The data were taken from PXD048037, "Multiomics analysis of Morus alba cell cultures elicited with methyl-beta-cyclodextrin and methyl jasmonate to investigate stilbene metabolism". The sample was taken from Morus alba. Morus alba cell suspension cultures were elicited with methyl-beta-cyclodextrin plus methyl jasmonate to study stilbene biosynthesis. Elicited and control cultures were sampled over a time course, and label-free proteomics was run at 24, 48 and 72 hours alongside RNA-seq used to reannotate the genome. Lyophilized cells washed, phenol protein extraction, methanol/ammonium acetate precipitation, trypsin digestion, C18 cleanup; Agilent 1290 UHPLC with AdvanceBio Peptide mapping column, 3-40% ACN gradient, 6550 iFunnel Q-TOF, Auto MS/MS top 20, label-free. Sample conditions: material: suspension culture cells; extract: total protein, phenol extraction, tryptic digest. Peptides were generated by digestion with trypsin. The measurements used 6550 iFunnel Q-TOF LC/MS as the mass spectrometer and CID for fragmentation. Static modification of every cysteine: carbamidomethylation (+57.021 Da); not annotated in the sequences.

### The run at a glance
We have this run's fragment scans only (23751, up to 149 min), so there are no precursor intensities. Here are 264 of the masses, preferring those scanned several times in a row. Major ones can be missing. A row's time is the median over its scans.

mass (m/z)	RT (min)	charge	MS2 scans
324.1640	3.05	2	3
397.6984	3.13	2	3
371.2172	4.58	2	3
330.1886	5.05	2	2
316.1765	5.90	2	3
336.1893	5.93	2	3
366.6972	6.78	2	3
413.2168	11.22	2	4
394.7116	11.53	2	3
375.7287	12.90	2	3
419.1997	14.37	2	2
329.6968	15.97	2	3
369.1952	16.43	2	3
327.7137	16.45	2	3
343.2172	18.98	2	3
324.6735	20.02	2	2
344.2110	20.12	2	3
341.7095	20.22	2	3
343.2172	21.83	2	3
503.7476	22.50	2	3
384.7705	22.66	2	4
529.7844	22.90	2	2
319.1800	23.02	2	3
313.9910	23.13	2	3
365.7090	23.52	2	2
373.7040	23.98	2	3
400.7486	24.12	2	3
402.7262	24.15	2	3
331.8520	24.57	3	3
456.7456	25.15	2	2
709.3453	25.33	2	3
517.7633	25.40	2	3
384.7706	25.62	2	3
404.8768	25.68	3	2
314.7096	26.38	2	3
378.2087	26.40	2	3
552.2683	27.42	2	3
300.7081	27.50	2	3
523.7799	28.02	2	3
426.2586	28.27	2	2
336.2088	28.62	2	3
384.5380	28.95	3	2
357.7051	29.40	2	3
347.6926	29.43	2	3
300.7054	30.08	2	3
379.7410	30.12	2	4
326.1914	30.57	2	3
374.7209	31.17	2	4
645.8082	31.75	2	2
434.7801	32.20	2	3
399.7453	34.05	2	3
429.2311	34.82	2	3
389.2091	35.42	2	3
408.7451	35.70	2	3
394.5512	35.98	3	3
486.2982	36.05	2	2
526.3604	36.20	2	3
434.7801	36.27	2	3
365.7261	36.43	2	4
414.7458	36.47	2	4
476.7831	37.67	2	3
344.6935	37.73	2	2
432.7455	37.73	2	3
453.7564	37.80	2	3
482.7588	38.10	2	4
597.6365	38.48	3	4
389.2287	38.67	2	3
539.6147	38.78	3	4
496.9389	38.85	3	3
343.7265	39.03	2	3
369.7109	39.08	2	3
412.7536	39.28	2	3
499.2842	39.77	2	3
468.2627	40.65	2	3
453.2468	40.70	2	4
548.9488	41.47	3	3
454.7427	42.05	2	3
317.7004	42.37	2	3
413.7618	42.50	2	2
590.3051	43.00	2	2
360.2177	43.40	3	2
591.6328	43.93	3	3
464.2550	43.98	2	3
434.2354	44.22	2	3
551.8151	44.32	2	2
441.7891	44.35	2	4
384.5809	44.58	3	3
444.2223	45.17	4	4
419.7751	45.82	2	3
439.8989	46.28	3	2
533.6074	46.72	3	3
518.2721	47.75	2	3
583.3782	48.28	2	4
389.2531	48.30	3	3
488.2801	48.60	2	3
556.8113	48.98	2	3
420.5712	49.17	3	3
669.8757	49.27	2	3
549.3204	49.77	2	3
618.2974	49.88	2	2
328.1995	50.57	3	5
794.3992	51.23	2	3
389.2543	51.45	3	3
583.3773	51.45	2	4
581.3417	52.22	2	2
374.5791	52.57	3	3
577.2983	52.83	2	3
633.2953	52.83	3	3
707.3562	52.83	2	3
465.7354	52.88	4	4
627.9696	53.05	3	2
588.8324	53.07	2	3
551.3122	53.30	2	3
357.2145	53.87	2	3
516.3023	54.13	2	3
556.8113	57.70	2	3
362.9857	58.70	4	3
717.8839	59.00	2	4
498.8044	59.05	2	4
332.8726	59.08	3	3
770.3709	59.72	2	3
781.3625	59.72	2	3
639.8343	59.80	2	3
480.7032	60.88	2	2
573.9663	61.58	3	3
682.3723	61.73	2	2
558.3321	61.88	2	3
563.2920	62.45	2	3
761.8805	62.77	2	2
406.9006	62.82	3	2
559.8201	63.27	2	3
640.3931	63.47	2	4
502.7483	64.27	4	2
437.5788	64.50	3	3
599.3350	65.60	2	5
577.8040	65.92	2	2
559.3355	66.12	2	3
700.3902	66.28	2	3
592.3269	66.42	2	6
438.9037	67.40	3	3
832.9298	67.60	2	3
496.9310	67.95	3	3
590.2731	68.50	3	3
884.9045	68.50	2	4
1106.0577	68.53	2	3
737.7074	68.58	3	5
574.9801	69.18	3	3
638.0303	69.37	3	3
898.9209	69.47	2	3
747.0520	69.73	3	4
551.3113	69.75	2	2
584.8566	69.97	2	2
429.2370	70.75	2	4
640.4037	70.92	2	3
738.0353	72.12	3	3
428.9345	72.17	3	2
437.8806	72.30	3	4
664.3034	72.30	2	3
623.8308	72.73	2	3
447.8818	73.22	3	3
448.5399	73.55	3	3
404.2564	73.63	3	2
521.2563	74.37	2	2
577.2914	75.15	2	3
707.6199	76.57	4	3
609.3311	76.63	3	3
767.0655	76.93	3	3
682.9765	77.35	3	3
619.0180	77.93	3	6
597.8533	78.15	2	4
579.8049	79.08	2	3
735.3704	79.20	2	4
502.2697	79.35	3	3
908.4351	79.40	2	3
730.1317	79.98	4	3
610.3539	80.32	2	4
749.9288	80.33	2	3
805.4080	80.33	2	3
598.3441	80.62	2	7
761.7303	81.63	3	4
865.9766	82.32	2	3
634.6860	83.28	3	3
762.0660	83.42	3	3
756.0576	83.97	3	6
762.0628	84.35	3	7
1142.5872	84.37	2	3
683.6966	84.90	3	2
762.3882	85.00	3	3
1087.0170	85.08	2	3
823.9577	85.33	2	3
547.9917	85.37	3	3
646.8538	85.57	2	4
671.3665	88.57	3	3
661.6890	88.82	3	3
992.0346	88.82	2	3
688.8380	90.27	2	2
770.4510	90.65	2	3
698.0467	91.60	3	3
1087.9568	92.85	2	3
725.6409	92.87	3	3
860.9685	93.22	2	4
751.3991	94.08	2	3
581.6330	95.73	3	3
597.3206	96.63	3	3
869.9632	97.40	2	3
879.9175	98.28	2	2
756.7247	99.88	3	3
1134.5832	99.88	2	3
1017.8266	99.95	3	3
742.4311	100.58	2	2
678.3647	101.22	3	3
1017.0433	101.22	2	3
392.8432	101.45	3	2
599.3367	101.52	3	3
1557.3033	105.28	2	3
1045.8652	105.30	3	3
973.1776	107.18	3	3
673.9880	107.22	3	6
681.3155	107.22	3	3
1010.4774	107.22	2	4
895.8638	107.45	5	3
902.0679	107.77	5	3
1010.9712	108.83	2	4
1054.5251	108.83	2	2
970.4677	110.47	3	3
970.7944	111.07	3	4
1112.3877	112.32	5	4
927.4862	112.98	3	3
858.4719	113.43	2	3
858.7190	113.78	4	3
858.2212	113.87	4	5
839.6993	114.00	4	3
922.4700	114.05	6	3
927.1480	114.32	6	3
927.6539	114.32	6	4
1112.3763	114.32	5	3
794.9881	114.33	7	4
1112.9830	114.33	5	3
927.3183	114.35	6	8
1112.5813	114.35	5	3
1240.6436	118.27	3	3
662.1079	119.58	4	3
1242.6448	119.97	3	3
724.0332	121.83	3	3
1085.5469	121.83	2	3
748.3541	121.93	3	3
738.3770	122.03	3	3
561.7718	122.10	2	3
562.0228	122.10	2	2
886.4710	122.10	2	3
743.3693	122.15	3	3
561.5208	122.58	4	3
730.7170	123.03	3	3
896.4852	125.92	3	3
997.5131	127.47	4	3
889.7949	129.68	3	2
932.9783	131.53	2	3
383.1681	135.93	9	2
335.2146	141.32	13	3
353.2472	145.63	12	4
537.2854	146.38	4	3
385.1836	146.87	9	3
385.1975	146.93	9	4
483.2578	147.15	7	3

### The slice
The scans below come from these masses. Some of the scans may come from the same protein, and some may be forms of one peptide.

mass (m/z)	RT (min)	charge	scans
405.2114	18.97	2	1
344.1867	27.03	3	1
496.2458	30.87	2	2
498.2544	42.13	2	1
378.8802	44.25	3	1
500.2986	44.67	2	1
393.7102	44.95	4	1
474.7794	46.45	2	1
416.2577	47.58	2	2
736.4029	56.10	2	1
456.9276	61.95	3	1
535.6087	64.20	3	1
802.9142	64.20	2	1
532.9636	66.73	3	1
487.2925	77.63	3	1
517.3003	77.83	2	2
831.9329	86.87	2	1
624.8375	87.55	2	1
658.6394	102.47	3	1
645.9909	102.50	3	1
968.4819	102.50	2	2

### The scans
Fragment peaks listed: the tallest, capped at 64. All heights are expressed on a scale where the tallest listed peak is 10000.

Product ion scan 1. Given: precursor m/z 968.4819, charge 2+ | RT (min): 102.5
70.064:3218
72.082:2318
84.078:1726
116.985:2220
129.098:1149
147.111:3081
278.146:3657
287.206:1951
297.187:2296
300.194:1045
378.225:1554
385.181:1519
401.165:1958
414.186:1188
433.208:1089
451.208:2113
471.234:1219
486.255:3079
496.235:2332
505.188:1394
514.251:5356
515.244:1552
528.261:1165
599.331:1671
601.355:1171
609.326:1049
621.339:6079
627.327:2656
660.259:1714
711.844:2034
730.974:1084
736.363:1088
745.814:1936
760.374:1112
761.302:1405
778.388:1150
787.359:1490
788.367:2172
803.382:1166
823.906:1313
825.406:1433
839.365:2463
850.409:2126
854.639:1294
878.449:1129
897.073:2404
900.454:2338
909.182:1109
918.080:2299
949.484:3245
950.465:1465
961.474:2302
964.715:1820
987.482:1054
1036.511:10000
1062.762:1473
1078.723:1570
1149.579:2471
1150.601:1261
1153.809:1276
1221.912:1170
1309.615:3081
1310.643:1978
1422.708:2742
Fragment assignments:
  147.111 y1
  621.339 y5
  736.363 y6
  850.409 y7
  949.484 y8
  1036.511 y9
  1149.579 y10
  1309.615 y11
  1422.708 y12
  711.844 y12++
  401.165 b4
  514.251 b5
  627.327 b6
  787.359 b7
  900.454 b8
  987.482 b9
  823.906 y14-H2O++
  496.235 b5-H2O
  609.326 b6-H2O
  486.255 a5
  70.064 imm. P
  72.082 imm. V
Ranking:
#1 GVDELLCISVNDPFVMK	99%
Protein: Glutaredoxin-dependent peroxiredoxin (L484_001936, W9SEV0, Morus notabilis)

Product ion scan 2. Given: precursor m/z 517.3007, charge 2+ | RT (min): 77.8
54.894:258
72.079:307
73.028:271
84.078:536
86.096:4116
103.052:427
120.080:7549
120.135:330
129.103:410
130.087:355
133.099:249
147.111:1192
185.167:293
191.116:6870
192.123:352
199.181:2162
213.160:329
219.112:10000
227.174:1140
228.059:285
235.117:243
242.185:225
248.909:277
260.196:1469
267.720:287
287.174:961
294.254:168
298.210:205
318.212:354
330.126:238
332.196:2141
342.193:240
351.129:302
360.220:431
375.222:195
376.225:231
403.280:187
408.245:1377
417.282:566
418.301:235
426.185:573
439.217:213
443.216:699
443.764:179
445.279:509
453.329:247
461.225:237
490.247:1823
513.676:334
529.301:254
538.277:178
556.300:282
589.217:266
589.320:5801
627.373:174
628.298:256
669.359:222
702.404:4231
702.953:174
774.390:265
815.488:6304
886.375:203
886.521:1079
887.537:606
Fragment assignments:
  147.111 y1
  260.196 y2
  375.222 y3
  490.247 y4
  589.320 y5
  702.404 y6
  815.488 y7
  408.245 y7++
  886.521 y8
  443.764 y8++
  219.112 b2
  332.196 b3
  445.279 b4
  774.390 b7
  129.103 y1-H2O
  130.087 y1-NH3
  242.185 y2-H2O
  191.116 a2
  417.282 a4
  199.181 LL-CO internal
  213.160 LV internal
  227.174 LL internal
  298.210 ALL internal
  330.126 VDD internal
  72.079 imm. V
  86.096 imm. L/I
  120.080 imm. F
Ranking:
#1 FALLVDDLK	99%
Protein: Glutaredoxin-dependent peroxiredoxin (L484_001936, W9SEV0, Morus notabilis)

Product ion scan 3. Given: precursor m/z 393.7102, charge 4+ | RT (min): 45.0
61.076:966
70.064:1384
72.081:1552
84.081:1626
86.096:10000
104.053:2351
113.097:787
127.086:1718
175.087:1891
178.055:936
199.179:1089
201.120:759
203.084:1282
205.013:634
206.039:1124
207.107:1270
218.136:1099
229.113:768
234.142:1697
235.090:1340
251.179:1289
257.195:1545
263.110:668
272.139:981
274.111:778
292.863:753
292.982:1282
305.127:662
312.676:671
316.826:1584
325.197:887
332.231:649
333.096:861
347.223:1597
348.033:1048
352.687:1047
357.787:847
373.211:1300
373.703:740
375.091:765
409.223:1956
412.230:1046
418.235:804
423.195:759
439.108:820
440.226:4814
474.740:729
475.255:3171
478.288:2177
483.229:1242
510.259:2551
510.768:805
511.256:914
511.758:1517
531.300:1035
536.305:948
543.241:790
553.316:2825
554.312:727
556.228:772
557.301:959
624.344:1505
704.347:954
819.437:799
Fragment assignments:
  704.347 y6
  352.687 y6++
  409.223 y7++
  474.740 y8++
  510.259 y9++
  272.139 b2
  440.226 b4
  553.316 b5
  624.344 b6
  312.676 b6++
  257.195 y2-H2O
  423.195 b4-NH3
  412.230 a4
  325.197 RPA internal
  70.064 imm. P
  84.081 imm. K-NH3
  86.096 imm. L/I
  104.053 imm. M
Ranking:
#1 DRPALAMLNDAEKK	90%
Protein: Cysteine synthase (L484_012393, W9QLN4, Morus notabilis)

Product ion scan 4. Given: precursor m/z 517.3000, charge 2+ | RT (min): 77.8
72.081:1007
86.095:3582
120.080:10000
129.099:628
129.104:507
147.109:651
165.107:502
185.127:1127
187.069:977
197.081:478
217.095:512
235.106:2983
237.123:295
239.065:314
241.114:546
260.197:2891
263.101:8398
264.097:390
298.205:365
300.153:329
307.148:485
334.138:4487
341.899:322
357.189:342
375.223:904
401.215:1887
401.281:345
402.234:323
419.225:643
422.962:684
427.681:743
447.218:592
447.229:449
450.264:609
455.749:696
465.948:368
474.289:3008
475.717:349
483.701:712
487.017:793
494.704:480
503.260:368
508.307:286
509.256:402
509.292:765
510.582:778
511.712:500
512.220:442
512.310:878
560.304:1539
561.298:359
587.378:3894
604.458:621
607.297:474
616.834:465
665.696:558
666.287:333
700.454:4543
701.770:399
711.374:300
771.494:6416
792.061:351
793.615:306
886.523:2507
Fragment assignments:
  260.197 y2
  375.223 y3
  474.289 y4
  587.378 y5
  700.454 y6
  771.494 y7
  886.523 y8
  263.101 b2
  334.138 b3
  447.229 b4
  560.304 b5
  235.106 a2
  419.225 a4
  185.127 AL internal
  187.069 DA internal
  300.153 DAL internal
  72.081 imm. V
  86.095 imm. L/I
  120.080 imm. F
Ranking:
#1 FDALLVDLK	99%
Protein: ATP synthase subunit d, mitochondrial (L484_014126, W9SNX9, Morus notabilis)

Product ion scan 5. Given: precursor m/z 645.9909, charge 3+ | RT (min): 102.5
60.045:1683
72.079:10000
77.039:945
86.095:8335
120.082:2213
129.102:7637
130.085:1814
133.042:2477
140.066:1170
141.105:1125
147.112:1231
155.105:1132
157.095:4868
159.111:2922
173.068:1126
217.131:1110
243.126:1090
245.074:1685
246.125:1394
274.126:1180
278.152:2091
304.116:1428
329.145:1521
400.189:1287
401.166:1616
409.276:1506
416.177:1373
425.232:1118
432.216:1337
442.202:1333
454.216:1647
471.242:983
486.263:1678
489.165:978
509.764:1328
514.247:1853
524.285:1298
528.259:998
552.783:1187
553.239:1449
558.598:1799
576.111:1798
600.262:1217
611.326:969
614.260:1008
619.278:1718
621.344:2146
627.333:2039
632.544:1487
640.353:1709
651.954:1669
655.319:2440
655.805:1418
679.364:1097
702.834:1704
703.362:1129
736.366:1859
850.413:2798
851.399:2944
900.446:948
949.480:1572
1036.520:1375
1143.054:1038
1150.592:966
Same neutral mass as scan 1, in a different charge state and at about the same time. Recurring here: that scan's b6, b8, y1, y5, y6, y7, y8 and y9.
Fragment assignments:
  147.112 y1
  278.152 y2
  524.285 y4
  621.344 y5
  736.366 y6
  850.413 y7
  949.480 y8
  1036.520 y9
  655.319 y11++
  157.095 b2
  401.166 b4
  514.247 b5
  627.333 b6
  900.446 b8
  130.085 y1-NH3
  129.102 a2
  245.074 DE internal
  329.145 VND internal
  416.177 SVND internal
  471.242 DELL internal
  60.045 imm. S
  72.079 imm. V
  86.095 imm. L/I
  120.082 imm. F
  133.042 imm. C(cam)
Ranking:
#1 GVDELLCISVNDPFVMK	99%
Protein: Glutaredoxin-dependent peroxiredoxin (L484_001936, W9SEV0, Morus notabilis)

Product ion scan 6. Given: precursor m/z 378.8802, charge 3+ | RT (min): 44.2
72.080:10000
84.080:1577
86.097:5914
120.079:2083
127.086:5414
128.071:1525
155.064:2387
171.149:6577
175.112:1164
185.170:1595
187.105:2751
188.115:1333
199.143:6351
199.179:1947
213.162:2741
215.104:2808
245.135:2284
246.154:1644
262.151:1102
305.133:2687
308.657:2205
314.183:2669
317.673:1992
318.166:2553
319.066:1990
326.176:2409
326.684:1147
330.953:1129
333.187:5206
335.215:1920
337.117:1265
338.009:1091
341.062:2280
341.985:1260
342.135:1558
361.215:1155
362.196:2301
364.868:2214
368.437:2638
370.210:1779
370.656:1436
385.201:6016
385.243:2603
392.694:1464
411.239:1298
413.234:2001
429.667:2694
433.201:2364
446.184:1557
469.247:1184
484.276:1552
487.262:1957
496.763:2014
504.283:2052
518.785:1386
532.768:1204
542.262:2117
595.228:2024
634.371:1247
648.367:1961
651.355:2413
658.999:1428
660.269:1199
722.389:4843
Fragment assignments:
  262.151 y2
  333.187 y3
  504.283 y4
  651.355 y5
  326.176 y5++
  722.389 y6
  411.239 y7++
  199.143 b2
  413.234 b4
  484.276 b5
  487.262 y4-NH3
  317.673 y5-NH3++
  171.149 a2
  385.243 a4
  72.080 imm. V
  120.079 imm. F
Ranking:
#1 VVDVAFK[Carbamyl]ASR	90%
Protein: ATP synthase subunit d, mitochondrial (L484_014126, W9SNX9, Morus notabilis)

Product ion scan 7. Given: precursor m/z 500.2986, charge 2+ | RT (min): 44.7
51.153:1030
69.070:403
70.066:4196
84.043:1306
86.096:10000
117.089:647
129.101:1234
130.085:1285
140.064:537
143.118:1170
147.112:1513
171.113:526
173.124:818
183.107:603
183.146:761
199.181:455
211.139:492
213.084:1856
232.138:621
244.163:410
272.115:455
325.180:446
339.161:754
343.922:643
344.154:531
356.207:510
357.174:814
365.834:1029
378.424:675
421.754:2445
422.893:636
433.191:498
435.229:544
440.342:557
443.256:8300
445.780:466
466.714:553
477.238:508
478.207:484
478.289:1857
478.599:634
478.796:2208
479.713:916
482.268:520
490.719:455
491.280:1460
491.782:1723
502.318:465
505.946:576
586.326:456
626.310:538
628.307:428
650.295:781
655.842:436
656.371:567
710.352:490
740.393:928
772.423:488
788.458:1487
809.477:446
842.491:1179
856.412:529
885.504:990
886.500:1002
Fragment assignments: none made
Ranking: none found

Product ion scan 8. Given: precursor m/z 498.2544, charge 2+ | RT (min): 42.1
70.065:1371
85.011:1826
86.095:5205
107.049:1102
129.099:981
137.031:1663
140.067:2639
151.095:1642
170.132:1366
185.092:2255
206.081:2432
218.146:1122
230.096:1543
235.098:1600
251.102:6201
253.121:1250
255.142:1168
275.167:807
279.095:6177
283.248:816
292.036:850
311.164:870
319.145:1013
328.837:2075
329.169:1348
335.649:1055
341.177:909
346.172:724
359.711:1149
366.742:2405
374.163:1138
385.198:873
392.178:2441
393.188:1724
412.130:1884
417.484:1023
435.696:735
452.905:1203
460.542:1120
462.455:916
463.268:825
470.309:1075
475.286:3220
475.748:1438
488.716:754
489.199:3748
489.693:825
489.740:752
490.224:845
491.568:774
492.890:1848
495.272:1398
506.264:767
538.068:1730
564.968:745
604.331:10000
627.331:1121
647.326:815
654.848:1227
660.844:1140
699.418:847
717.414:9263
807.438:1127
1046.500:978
Fragment assignments:
  218.146 y2
  275.167 y3
  475.286 y5
  604.331 y6
  717.414 y7
  279.095 b2
  392.178 b3
  374.163 b3-H2O
  251.102 a2
  489.740 parent-NH3++
  86.095 imm. L/I
Ranking:
#1 DYIESLGAK	99%
Protein: Hsc70-interacting protein (L484_018995, W9QUF2, Morus notabilis)

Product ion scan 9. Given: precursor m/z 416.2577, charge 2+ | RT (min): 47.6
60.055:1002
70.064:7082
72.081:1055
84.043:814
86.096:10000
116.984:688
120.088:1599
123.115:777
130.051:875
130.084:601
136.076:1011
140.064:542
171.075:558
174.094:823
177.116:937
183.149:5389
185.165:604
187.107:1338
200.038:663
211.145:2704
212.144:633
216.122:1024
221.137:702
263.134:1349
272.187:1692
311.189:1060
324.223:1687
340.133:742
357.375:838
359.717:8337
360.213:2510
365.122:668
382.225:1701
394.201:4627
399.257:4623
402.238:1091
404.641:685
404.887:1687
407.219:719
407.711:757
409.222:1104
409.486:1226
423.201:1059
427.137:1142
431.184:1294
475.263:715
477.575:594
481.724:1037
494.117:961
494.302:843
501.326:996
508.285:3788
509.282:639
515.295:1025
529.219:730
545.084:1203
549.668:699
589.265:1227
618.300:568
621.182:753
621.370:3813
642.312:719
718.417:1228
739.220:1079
Fragment assignments:
  409.222 y3
  508.285 y4
  621.370 y5
  311.189 y5++
  718.417 y6
  359.717 y6++
  211.145 b2
  324.223 b3
  183.149 a2
  70.064 imm. P
  72.081 imm. V
  86.096 imm. L/I
  136.076 imm. Y
Ranking:
#1 LPLVYAR	80%
#2 anything else	20%
Protein: Subtilisin-like protease (L484_008170, W9SXT6, Morus notabilis), if the peptide is right

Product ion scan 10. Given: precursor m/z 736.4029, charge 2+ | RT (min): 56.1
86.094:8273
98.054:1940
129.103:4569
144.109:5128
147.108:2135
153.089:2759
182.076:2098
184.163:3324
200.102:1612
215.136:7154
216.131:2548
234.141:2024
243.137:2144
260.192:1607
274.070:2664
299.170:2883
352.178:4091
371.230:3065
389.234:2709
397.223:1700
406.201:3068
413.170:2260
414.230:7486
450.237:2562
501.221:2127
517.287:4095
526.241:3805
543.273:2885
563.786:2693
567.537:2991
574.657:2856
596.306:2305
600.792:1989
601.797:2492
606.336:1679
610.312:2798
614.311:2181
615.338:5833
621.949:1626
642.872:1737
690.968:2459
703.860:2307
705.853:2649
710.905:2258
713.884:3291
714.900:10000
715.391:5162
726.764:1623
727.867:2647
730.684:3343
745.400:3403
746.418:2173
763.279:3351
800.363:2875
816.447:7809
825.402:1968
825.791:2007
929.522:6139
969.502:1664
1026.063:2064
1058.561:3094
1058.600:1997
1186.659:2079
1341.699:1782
Fragment assignments:
  260.192 y2
  389.234 y3
  517.287 y4
  745.400 y6
  816.447 y7
  929.522 y8
  1058.561 y9
  615.338 y10++
  243.137 b2
  414.230 b3
  543.273 b4
  371.230 y3-H2O
  606.336 y10-H2O++
  1341.699 y11-NH3
  526.241 b4-NH3
  215.136 a2
  86.094 imm. L/I
Ranking:
#1 IEK[Carbamyl]EIAEVQELK	90%
Protein: ATP synthase subunit d, mitochondrial (L484_014126, W9SNX9, Morus notabilis)

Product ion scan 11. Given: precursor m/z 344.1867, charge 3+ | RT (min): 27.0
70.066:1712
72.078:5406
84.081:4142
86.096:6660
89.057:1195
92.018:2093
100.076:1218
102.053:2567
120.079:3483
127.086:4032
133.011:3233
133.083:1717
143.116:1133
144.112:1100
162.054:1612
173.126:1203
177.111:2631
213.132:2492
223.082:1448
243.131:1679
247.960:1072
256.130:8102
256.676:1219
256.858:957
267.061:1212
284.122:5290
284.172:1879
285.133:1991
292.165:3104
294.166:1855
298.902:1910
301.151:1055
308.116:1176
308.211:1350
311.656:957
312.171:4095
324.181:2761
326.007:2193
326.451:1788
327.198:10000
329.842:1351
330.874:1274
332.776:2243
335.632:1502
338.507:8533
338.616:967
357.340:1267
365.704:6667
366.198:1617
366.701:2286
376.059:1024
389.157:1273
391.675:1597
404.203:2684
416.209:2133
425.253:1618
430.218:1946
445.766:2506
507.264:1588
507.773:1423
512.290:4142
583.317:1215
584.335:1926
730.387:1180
Fragment assignments:
  312.171 y2
  425.253 y3
  213.132 y3++
  512.290 y4
  583.317 y5
  292.165 y5++
  730.387 y6
  365.704 y6++
  430.218 y7++
  301.151 b2
  294.166 y2-H2O
  284.122 b2-NH3
  144.112 a1
  338.507 parent-NH3+++
  86.096 imm. L/I
  102.053 imm. E
  120.079 imm. F
Ranking:
#1 K[Carbamyl]EFASLHR	90%
Protein: ATP synthase subunit d, mitochondrial (L484_014126, W9SNX9, Morus notabilis)

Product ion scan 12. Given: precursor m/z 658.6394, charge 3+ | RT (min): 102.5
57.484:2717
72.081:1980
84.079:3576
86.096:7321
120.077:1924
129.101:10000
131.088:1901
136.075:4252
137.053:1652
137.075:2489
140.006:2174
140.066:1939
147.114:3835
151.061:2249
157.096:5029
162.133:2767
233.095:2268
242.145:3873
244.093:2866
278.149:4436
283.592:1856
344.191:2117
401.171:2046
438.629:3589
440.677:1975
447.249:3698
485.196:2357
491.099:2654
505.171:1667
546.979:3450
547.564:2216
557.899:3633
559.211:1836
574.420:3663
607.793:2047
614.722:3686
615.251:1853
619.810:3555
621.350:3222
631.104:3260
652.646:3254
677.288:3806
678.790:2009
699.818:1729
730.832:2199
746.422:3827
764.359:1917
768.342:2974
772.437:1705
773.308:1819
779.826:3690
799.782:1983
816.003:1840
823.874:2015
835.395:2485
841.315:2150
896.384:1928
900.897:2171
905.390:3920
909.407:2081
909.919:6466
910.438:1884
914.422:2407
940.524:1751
Fragment assignments:
  147.114 y1
  278.149 y2
  621.350 y5
  730.832 y12++
  909.407 y15++
  157.096 b2
  401.171 b4
  900.897 y15-NH3++
  129.101 a2
  652.646 parent-H2O+++
  72.081 imm. V
  84.079 imm. K-NH3
  86.096 imm. L/I
Ranking:
#1 GVDELLCISVNDPFVMK with a potassium ion in place of a proton (+37.956 Da) (unlocalised)	35%
#2 anything else	65%
Protein: Glutaredoxin-dependent peroxiredoxin (L484_001936, W9SEV0, Morus notabilis), if the peptide is right

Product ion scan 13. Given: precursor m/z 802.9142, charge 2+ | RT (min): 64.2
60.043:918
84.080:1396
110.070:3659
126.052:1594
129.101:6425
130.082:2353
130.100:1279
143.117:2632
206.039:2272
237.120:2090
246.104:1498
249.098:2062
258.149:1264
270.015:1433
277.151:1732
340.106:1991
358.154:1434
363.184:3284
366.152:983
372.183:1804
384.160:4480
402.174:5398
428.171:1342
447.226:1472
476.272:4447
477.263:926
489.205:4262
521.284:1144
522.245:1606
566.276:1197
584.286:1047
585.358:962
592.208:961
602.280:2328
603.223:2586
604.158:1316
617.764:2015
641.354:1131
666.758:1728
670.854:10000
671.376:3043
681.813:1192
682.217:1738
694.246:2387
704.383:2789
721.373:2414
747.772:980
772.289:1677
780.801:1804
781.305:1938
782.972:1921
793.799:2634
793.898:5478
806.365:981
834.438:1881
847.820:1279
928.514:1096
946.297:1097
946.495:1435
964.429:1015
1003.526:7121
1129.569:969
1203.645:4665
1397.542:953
Fragment assignments:
  363.184 y3
  476.272 y4
  704.383 y6
  946.495 y8
  1003.526 y9
  1203.645 y11
  670.854 y12++
  721.373 y13++
  402.174 b3
  489.205 b4
  1129.569 b10
  129.101 y1-H2O
  258.149 y2-H2O
  928.514 y8-H2O
  384.160 b3-H2O
  584.286 b5-H2O
  237.120 a2
  793.898 parent-H2O++
  60.043 imm. S
  84.080 imm. K-NH3
  110.070 imm. H
Ranking:
#1 YTHSLGLELDLSEK	99%
Protein: Glutaredoxin-dependent peroxiredoxin (L484_001936, W9SEV0, Morus notabilis)

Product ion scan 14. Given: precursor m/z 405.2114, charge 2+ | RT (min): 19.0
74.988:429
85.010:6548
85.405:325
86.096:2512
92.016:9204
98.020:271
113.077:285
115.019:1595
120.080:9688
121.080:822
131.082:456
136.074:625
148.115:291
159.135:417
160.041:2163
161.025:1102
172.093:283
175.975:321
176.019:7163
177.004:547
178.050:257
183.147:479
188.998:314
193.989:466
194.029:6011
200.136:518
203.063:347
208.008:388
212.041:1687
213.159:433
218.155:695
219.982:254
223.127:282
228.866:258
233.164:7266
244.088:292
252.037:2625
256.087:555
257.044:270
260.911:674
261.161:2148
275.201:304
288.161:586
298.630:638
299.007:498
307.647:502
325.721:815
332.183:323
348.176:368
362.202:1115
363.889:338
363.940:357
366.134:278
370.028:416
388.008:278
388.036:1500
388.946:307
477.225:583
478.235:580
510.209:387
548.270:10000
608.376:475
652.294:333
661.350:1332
Fragment assignments:
  362.202 y4
  477.225 y5
  548.270 y6
  661.350 y7
  261.161 b2
  233.164 a2
  86.096 imm. L/I
  120.080 imm. F
Ranking:
#1 FLADGSAK picked at isotope +1	90%
Protein: Glutaredoxin-dependent peroxiredoxin (L484_001936, W9SEV0, Morus notabilis)

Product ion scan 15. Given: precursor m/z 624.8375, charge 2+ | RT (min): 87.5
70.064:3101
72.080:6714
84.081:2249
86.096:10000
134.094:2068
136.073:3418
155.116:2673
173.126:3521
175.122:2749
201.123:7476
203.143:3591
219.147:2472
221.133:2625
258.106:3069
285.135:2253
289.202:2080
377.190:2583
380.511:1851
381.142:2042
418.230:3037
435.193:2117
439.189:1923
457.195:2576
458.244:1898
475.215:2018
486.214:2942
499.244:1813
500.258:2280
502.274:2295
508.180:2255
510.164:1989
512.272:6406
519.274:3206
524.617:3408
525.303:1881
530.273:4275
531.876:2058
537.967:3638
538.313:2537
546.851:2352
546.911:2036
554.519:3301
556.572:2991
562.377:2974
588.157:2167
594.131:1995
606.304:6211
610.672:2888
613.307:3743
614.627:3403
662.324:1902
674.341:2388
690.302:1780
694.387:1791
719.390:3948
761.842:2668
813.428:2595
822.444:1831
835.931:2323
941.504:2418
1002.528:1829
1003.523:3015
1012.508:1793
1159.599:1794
Fragment assignments:
  203.143 y2
  418.230 y5
  519.274 y6
  606.304 y7
  719.390 y8
  201.123 b2
  530.273 b5
  512.272 b5-H2O
  813.428 b8-H2O
  941.504 b10-H2O
  173.126 a2
  86.096 imm. L/I
Ranking:
#1 SIDTILSTAGSAL	99%
Protein: VWFA domain-containing protein (L484_023908, W9R5A0, Morus notabilis)

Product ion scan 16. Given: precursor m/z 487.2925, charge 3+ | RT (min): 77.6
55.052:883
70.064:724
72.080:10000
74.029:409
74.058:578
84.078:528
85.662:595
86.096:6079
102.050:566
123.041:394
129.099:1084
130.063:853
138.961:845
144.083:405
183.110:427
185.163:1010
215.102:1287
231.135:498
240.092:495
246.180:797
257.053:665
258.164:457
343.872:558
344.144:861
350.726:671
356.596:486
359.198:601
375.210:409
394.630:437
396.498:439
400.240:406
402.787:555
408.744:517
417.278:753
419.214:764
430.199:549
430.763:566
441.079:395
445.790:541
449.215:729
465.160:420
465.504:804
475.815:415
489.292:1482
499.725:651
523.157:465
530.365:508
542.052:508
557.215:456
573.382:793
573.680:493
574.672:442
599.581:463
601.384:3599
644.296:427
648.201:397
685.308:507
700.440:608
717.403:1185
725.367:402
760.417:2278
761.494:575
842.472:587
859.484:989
Fragment assignments:
  246.180 y2
  417.278 y3
  530.365 y4
  760.417 y6
  859.484 y7
  375.210 b3
  601.384 b5
  700.440 b6
  350.726 b6++
  842.472 y7-NH3
  573.382 a5
  215.102 VD internal
  344.144 DDL internal
  72.080 imm. V
  86.096 imm. L/I
Ranking:
#1 RFALLVDDLK[Carbamyl]VK	80%
#2 RFALLVDDLKVK[Carbamyl]	10%
Same sequence; the site is what is uncertain.
Protein: Glutaredoxin-dependent peroxiredoxin (L484_001936, W9SEV0, Morus notabilis)

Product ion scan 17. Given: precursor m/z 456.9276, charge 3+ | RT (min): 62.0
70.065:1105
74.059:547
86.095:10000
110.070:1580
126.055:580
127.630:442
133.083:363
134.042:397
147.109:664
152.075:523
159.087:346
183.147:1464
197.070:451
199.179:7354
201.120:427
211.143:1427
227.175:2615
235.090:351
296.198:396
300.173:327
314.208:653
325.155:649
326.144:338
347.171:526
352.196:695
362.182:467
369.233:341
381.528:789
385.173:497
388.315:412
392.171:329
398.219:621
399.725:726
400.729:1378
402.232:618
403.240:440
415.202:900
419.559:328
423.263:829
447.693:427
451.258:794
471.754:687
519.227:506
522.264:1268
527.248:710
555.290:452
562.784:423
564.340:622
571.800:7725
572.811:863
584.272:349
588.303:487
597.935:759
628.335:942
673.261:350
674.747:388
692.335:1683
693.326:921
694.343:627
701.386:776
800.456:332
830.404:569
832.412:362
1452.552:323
Fragment assignments:
  692.335 y6
  415.202 y7++
  522.264 y9++
  571.800 y10++
  628.335 y11++
  227.175 b2
  199.179 a2
  451.258 parent-NH3+++
  296.198 IVT-H2O internal
  314.208 IVT internal
  352.196 TIH internal
  70.065 imm. P
  74.059 imm. T
  86.095 imm. L/I
  110.070 imm. H
Ranking:
#1 LIVTIHPSFGER	90%
Protein: Cysteine synthase (L484_012393, W9QLN4, Morus notabilis)

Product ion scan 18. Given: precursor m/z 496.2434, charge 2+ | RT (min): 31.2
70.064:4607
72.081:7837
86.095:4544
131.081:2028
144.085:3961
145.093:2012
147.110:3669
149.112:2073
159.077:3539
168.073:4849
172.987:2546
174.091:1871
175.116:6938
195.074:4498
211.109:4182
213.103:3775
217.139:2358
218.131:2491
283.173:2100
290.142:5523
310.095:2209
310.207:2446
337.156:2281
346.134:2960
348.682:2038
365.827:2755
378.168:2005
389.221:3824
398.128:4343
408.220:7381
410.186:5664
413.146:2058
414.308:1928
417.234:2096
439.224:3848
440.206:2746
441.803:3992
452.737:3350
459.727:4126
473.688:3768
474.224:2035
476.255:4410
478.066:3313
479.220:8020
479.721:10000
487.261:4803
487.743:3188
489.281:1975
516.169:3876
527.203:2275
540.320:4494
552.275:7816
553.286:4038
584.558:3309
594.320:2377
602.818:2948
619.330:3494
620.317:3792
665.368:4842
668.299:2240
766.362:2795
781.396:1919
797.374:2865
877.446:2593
Fragment assignments:
  175.116 y1
  290.142 y2
  389.221 y3
  552.275 y4
  665.368 y5
  877.446 y7
  439.224 y7++
  440.206 b4
  195.074 b2-NH3
  378.168 YVD internal
  70.064 imm. P
  72.081 imm. V
  86.095 imm. L/I
Ranking:
#1 NPDLYVDR	99%
Protein: Protein SGT1 homolog (L484_014214, W9S0A6, Morus notabilis)

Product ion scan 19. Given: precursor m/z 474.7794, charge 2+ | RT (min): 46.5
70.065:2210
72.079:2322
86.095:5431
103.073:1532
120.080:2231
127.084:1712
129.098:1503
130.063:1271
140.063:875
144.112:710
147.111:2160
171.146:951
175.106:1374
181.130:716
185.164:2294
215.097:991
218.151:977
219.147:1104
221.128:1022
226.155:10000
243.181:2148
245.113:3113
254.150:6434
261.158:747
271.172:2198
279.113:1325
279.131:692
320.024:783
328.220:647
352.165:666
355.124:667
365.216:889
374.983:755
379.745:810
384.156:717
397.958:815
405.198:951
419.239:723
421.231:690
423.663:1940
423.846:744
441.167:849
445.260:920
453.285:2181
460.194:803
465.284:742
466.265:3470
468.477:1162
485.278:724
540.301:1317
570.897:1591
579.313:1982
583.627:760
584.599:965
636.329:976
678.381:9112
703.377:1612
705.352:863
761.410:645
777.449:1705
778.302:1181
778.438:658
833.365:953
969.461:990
Fragment assignments:
  147.111 y1
  365.216 y3
  579.313 y5
  678.381 y6
  777.449 y7
  271.172 b2
  485.278 b4
  254.150 b2-NH3
  144.112 a1
  243.181 a2
  466.265 parent-NH3++
  72.079 imm. V
  120.080 imm. F
Ranking:
#1 K[Carbamyl]VVDVAFK	90%
Protein: ATP synthase subunit d, mitochondrial (L484_014126, W9SNX9, Morus notabilis)

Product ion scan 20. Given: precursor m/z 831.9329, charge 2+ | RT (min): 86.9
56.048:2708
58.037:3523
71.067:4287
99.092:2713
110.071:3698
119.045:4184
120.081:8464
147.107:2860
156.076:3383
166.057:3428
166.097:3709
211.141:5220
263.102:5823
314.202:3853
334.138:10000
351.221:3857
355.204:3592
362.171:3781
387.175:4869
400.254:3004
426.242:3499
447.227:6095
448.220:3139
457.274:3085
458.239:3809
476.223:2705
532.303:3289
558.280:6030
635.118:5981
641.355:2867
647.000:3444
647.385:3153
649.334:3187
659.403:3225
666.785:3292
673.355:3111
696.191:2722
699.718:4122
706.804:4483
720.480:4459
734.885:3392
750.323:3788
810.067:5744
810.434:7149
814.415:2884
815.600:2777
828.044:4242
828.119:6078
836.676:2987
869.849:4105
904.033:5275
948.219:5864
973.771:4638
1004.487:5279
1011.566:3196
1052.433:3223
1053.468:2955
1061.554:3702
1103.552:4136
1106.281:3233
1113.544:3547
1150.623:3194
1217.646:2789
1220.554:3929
Fragment assignments:
  1004.487 y8
  1103.552 y9
  263.102 b2
  334.138 b3
  120.081 imm. F
Ranking:
#1 FDALLVDLKEAEEK[Carbamyl]	35%
#2 FDALLVDLK[Carbamyl]EAEEK	5%
#3 anything else	60%
Same sequence; the site is what is uncertain.
Protein: ATP synthase subunit d, mitochondrial (L484_014126, W9SNX9, Morus notabilis), if the peptide is right

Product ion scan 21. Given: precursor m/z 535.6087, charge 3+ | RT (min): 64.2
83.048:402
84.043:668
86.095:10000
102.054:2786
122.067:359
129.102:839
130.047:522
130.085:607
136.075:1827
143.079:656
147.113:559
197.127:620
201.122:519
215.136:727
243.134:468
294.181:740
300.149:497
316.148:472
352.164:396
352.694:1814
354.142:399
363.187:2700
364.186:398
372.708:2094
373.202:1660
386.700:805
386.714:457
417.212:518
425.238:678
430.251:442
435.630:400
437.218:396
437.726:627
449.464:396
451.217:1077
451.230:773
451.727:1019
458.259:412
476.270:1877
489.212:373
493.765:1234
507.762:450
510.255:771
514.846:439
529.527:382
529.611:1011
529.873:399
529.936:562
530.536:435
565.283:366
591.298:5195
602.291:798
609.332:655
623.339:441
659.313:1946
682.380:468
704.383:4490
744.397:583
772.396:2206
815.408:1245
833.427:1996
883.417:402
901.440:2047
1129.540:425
The same neutral mass as scan 13, at another charge and at about the same time. Recurring here: scan 13's b4, y3, y4 and y6.
Fragment assignments:
  147.113 y1
  363.187 y3
  476.270 y4
  591.298 y5
  704.383 y6
  352.694 y6++
  833.427 y7
  417.212 y7++
  489.212 b4
  602.291 b5
  659.313 b6
  772.396 b7
  386.700 b7++
  901.440 b8
  451.230 b8++
  507.762 b9++
  1129.540 b10
  565.283 b10++
  129.102 y1-H2O
  130.085 y1-NH3
  458.259 y4-H2O
  815.408 y7-H2O
  883.417 b8-H2O
  529.611 parent-H2O+++
  529.936 parent-NH3+++
  201.122 SL internal
  243.134 LE internal
  316.148 DLS internal
  84.043 imm. E-H2O
  86.095 imm. L/I
  102.054 imm. E
  136.075 imm. Y
Ranking:
#1 YTHSLGLELDLSEK	99%
Protein: Glutaredoxin-dependent peroxiredoxin (L484_001936, W9SEV0, Morus notabilis)

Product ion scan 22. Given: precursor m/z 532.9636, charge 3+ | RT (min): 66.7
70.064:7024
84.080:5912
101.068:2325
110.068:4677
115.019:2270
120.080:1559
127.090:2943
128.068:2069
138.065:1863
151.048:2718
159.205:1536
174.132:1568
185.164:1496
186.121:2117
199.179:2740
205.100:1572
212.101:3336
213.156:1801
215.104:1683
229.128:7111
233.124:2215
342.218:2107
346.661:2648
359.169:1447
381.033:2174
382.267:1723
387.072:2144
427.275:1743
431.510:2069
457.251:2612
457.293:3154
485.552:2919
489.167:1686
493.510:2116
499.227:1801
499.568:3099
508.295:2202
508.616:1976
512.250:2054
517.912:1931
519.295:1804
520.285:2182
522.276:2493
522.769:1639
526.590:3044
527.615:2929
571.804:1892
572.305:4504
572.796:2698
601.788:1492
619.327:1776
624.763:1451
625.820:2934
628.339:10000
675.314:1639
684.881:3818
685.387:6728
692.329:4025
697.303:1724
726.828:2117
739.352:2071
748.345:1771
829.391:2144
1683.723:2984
Fragment assignments:
  692.329 y6
  829.391 y7
  522.276 y9++
  571.804 y10++
  628.339 y11++
  684.881 y12++
  229.128 b2
  342.218 b3
  675.314 y6-NH3
  619.327 y11-H2O++
  212.101 b2-NH3
  70.064 imm. P
  110.068 imm. H
  120.080 imm. F
Ranking:
#1 GK[Carbamyl]LIVTIHPSFGER	40%
#2 anything else	60%
Protein: Cysteine synthase (L484_012393, W9QLN4, Morus notabilis), if the peptide is right

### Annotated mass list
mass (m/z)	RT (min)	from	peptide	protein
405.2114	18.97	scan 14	FLADGSAK picked at isotope +1	Glutaredoxin-dependent peroxiredoxin (W9SEV0)
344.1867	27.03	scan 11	K[Carbamyl]EFASLHR	ATP synthase subunit d, mitochondrial (W9SNX9)
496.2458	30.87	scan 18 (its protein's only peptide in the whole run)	NPDLYVDR	Protein SGT1 homolog (W9S0A6) (rests on one peptide)
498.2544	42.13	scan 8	DYIESLGAK	Hsc70-interacting protein (W9QUF2)
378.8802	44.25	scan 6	VVDVAFK[Carbamyl]ASR	ATP synthase subunit d, mitochondrial (W9SNX9)
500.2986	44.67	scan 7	not assigned	-
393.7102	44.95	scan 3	DRPALAMLNDAEKK	Cysteine synthase (W9QLN4)
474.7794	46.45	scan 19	K[Carbamyl]VVDVAFK	ATP synthase subunit d, mitochondrial (W9SNX9)
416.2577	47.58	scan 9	LPLVYAR (uncertain)	Subtilisin-like protease (W9SXT6), if the peptide is right
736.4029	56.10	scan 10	IEK[Carbamyl]EIAEVQELK	ATP synthase subunit d, mitochondrial (W9SNX9)
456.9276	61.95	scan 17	LIVTIHPSFGER	Cysteine synthase (W9QLN4)
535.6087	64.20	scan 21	YTHSLGLELDLSEK	Glutaredoxin-dependent peroxiredoxin (W9SEV0)
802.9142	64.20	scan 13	YTHSLGLELDLSEK	Glutaredoxin-dependent peroxiredoxin (W9SEV0)
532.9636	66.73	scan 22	GK[Carbamyl]LIVTIHPSFGER (only a guess)	Cysteine synthase (W9QLN4), if the peptide is right
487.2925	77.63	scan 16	RFALLVDDLK[Carbamyl]VK (site uncertain)	Glutaredoxin-dependent peroxiredoxin (W9SEV0)
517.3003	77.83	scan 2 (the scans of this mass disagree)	FALLVDDLK	Glutaredoxin-dependent peroxiredoxin (W9SEV0)
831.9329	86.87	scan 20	FDALLVDLKEAEEK[Carbamyl] (only a guess)	ATP synthase subunit d, mitochondrial (W9SNX9), if the peptide is right
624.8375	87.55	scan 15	SIDTILSTAGSAL	VWFA domain-containing protein (W9R5A0)
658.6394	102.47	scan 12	GVDELLCISVNDPFVMK with a potassium ion in place of a proton (+37.956 Da) (unlocalised) (only a guess)	Glutaredoxin-dependent peroxiredoxin (W9SEV0), if the peptide is right
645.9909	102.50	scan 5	GVDELLCISVNDPFVMK	Glutaredoxin-dependent peroxiredoxin (W9SEV0)
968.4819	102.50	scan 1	GVDELLCISVNDPFVMK	Glutaredoxin-dependent peroxiredoxin (W9SEV0)

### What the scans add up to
- Scans 1, 2, 5, 13, 14, 16 and 21: 5 peptides of Glutaredoxin-dependent peroxiredoxin (L484_001936, W9SEV0, Morus notabilis). These scans cover residues 70-86, 100-121 and 129-140 of its 162 residues. Scan 12 may belong here too.
- Scans 3 and 17: 2 peptides of Cysteine synthase (L484_012393, W9QLN4, Morus notabilis). These scans cover residues 98-111 and 338-349 of its 372 residues. Scan 22 may belong here too.
- Scans 4, 6, 10, 11 and 19: 5 peptides of ATP synthase subunit d, mitochondrial (L484_014126, W9SNX9, Morus notabilis). These scans cover residues 7-17, 35-42, 103-111 and 124-135 of its 168 residues. Scan 20 may belong here too.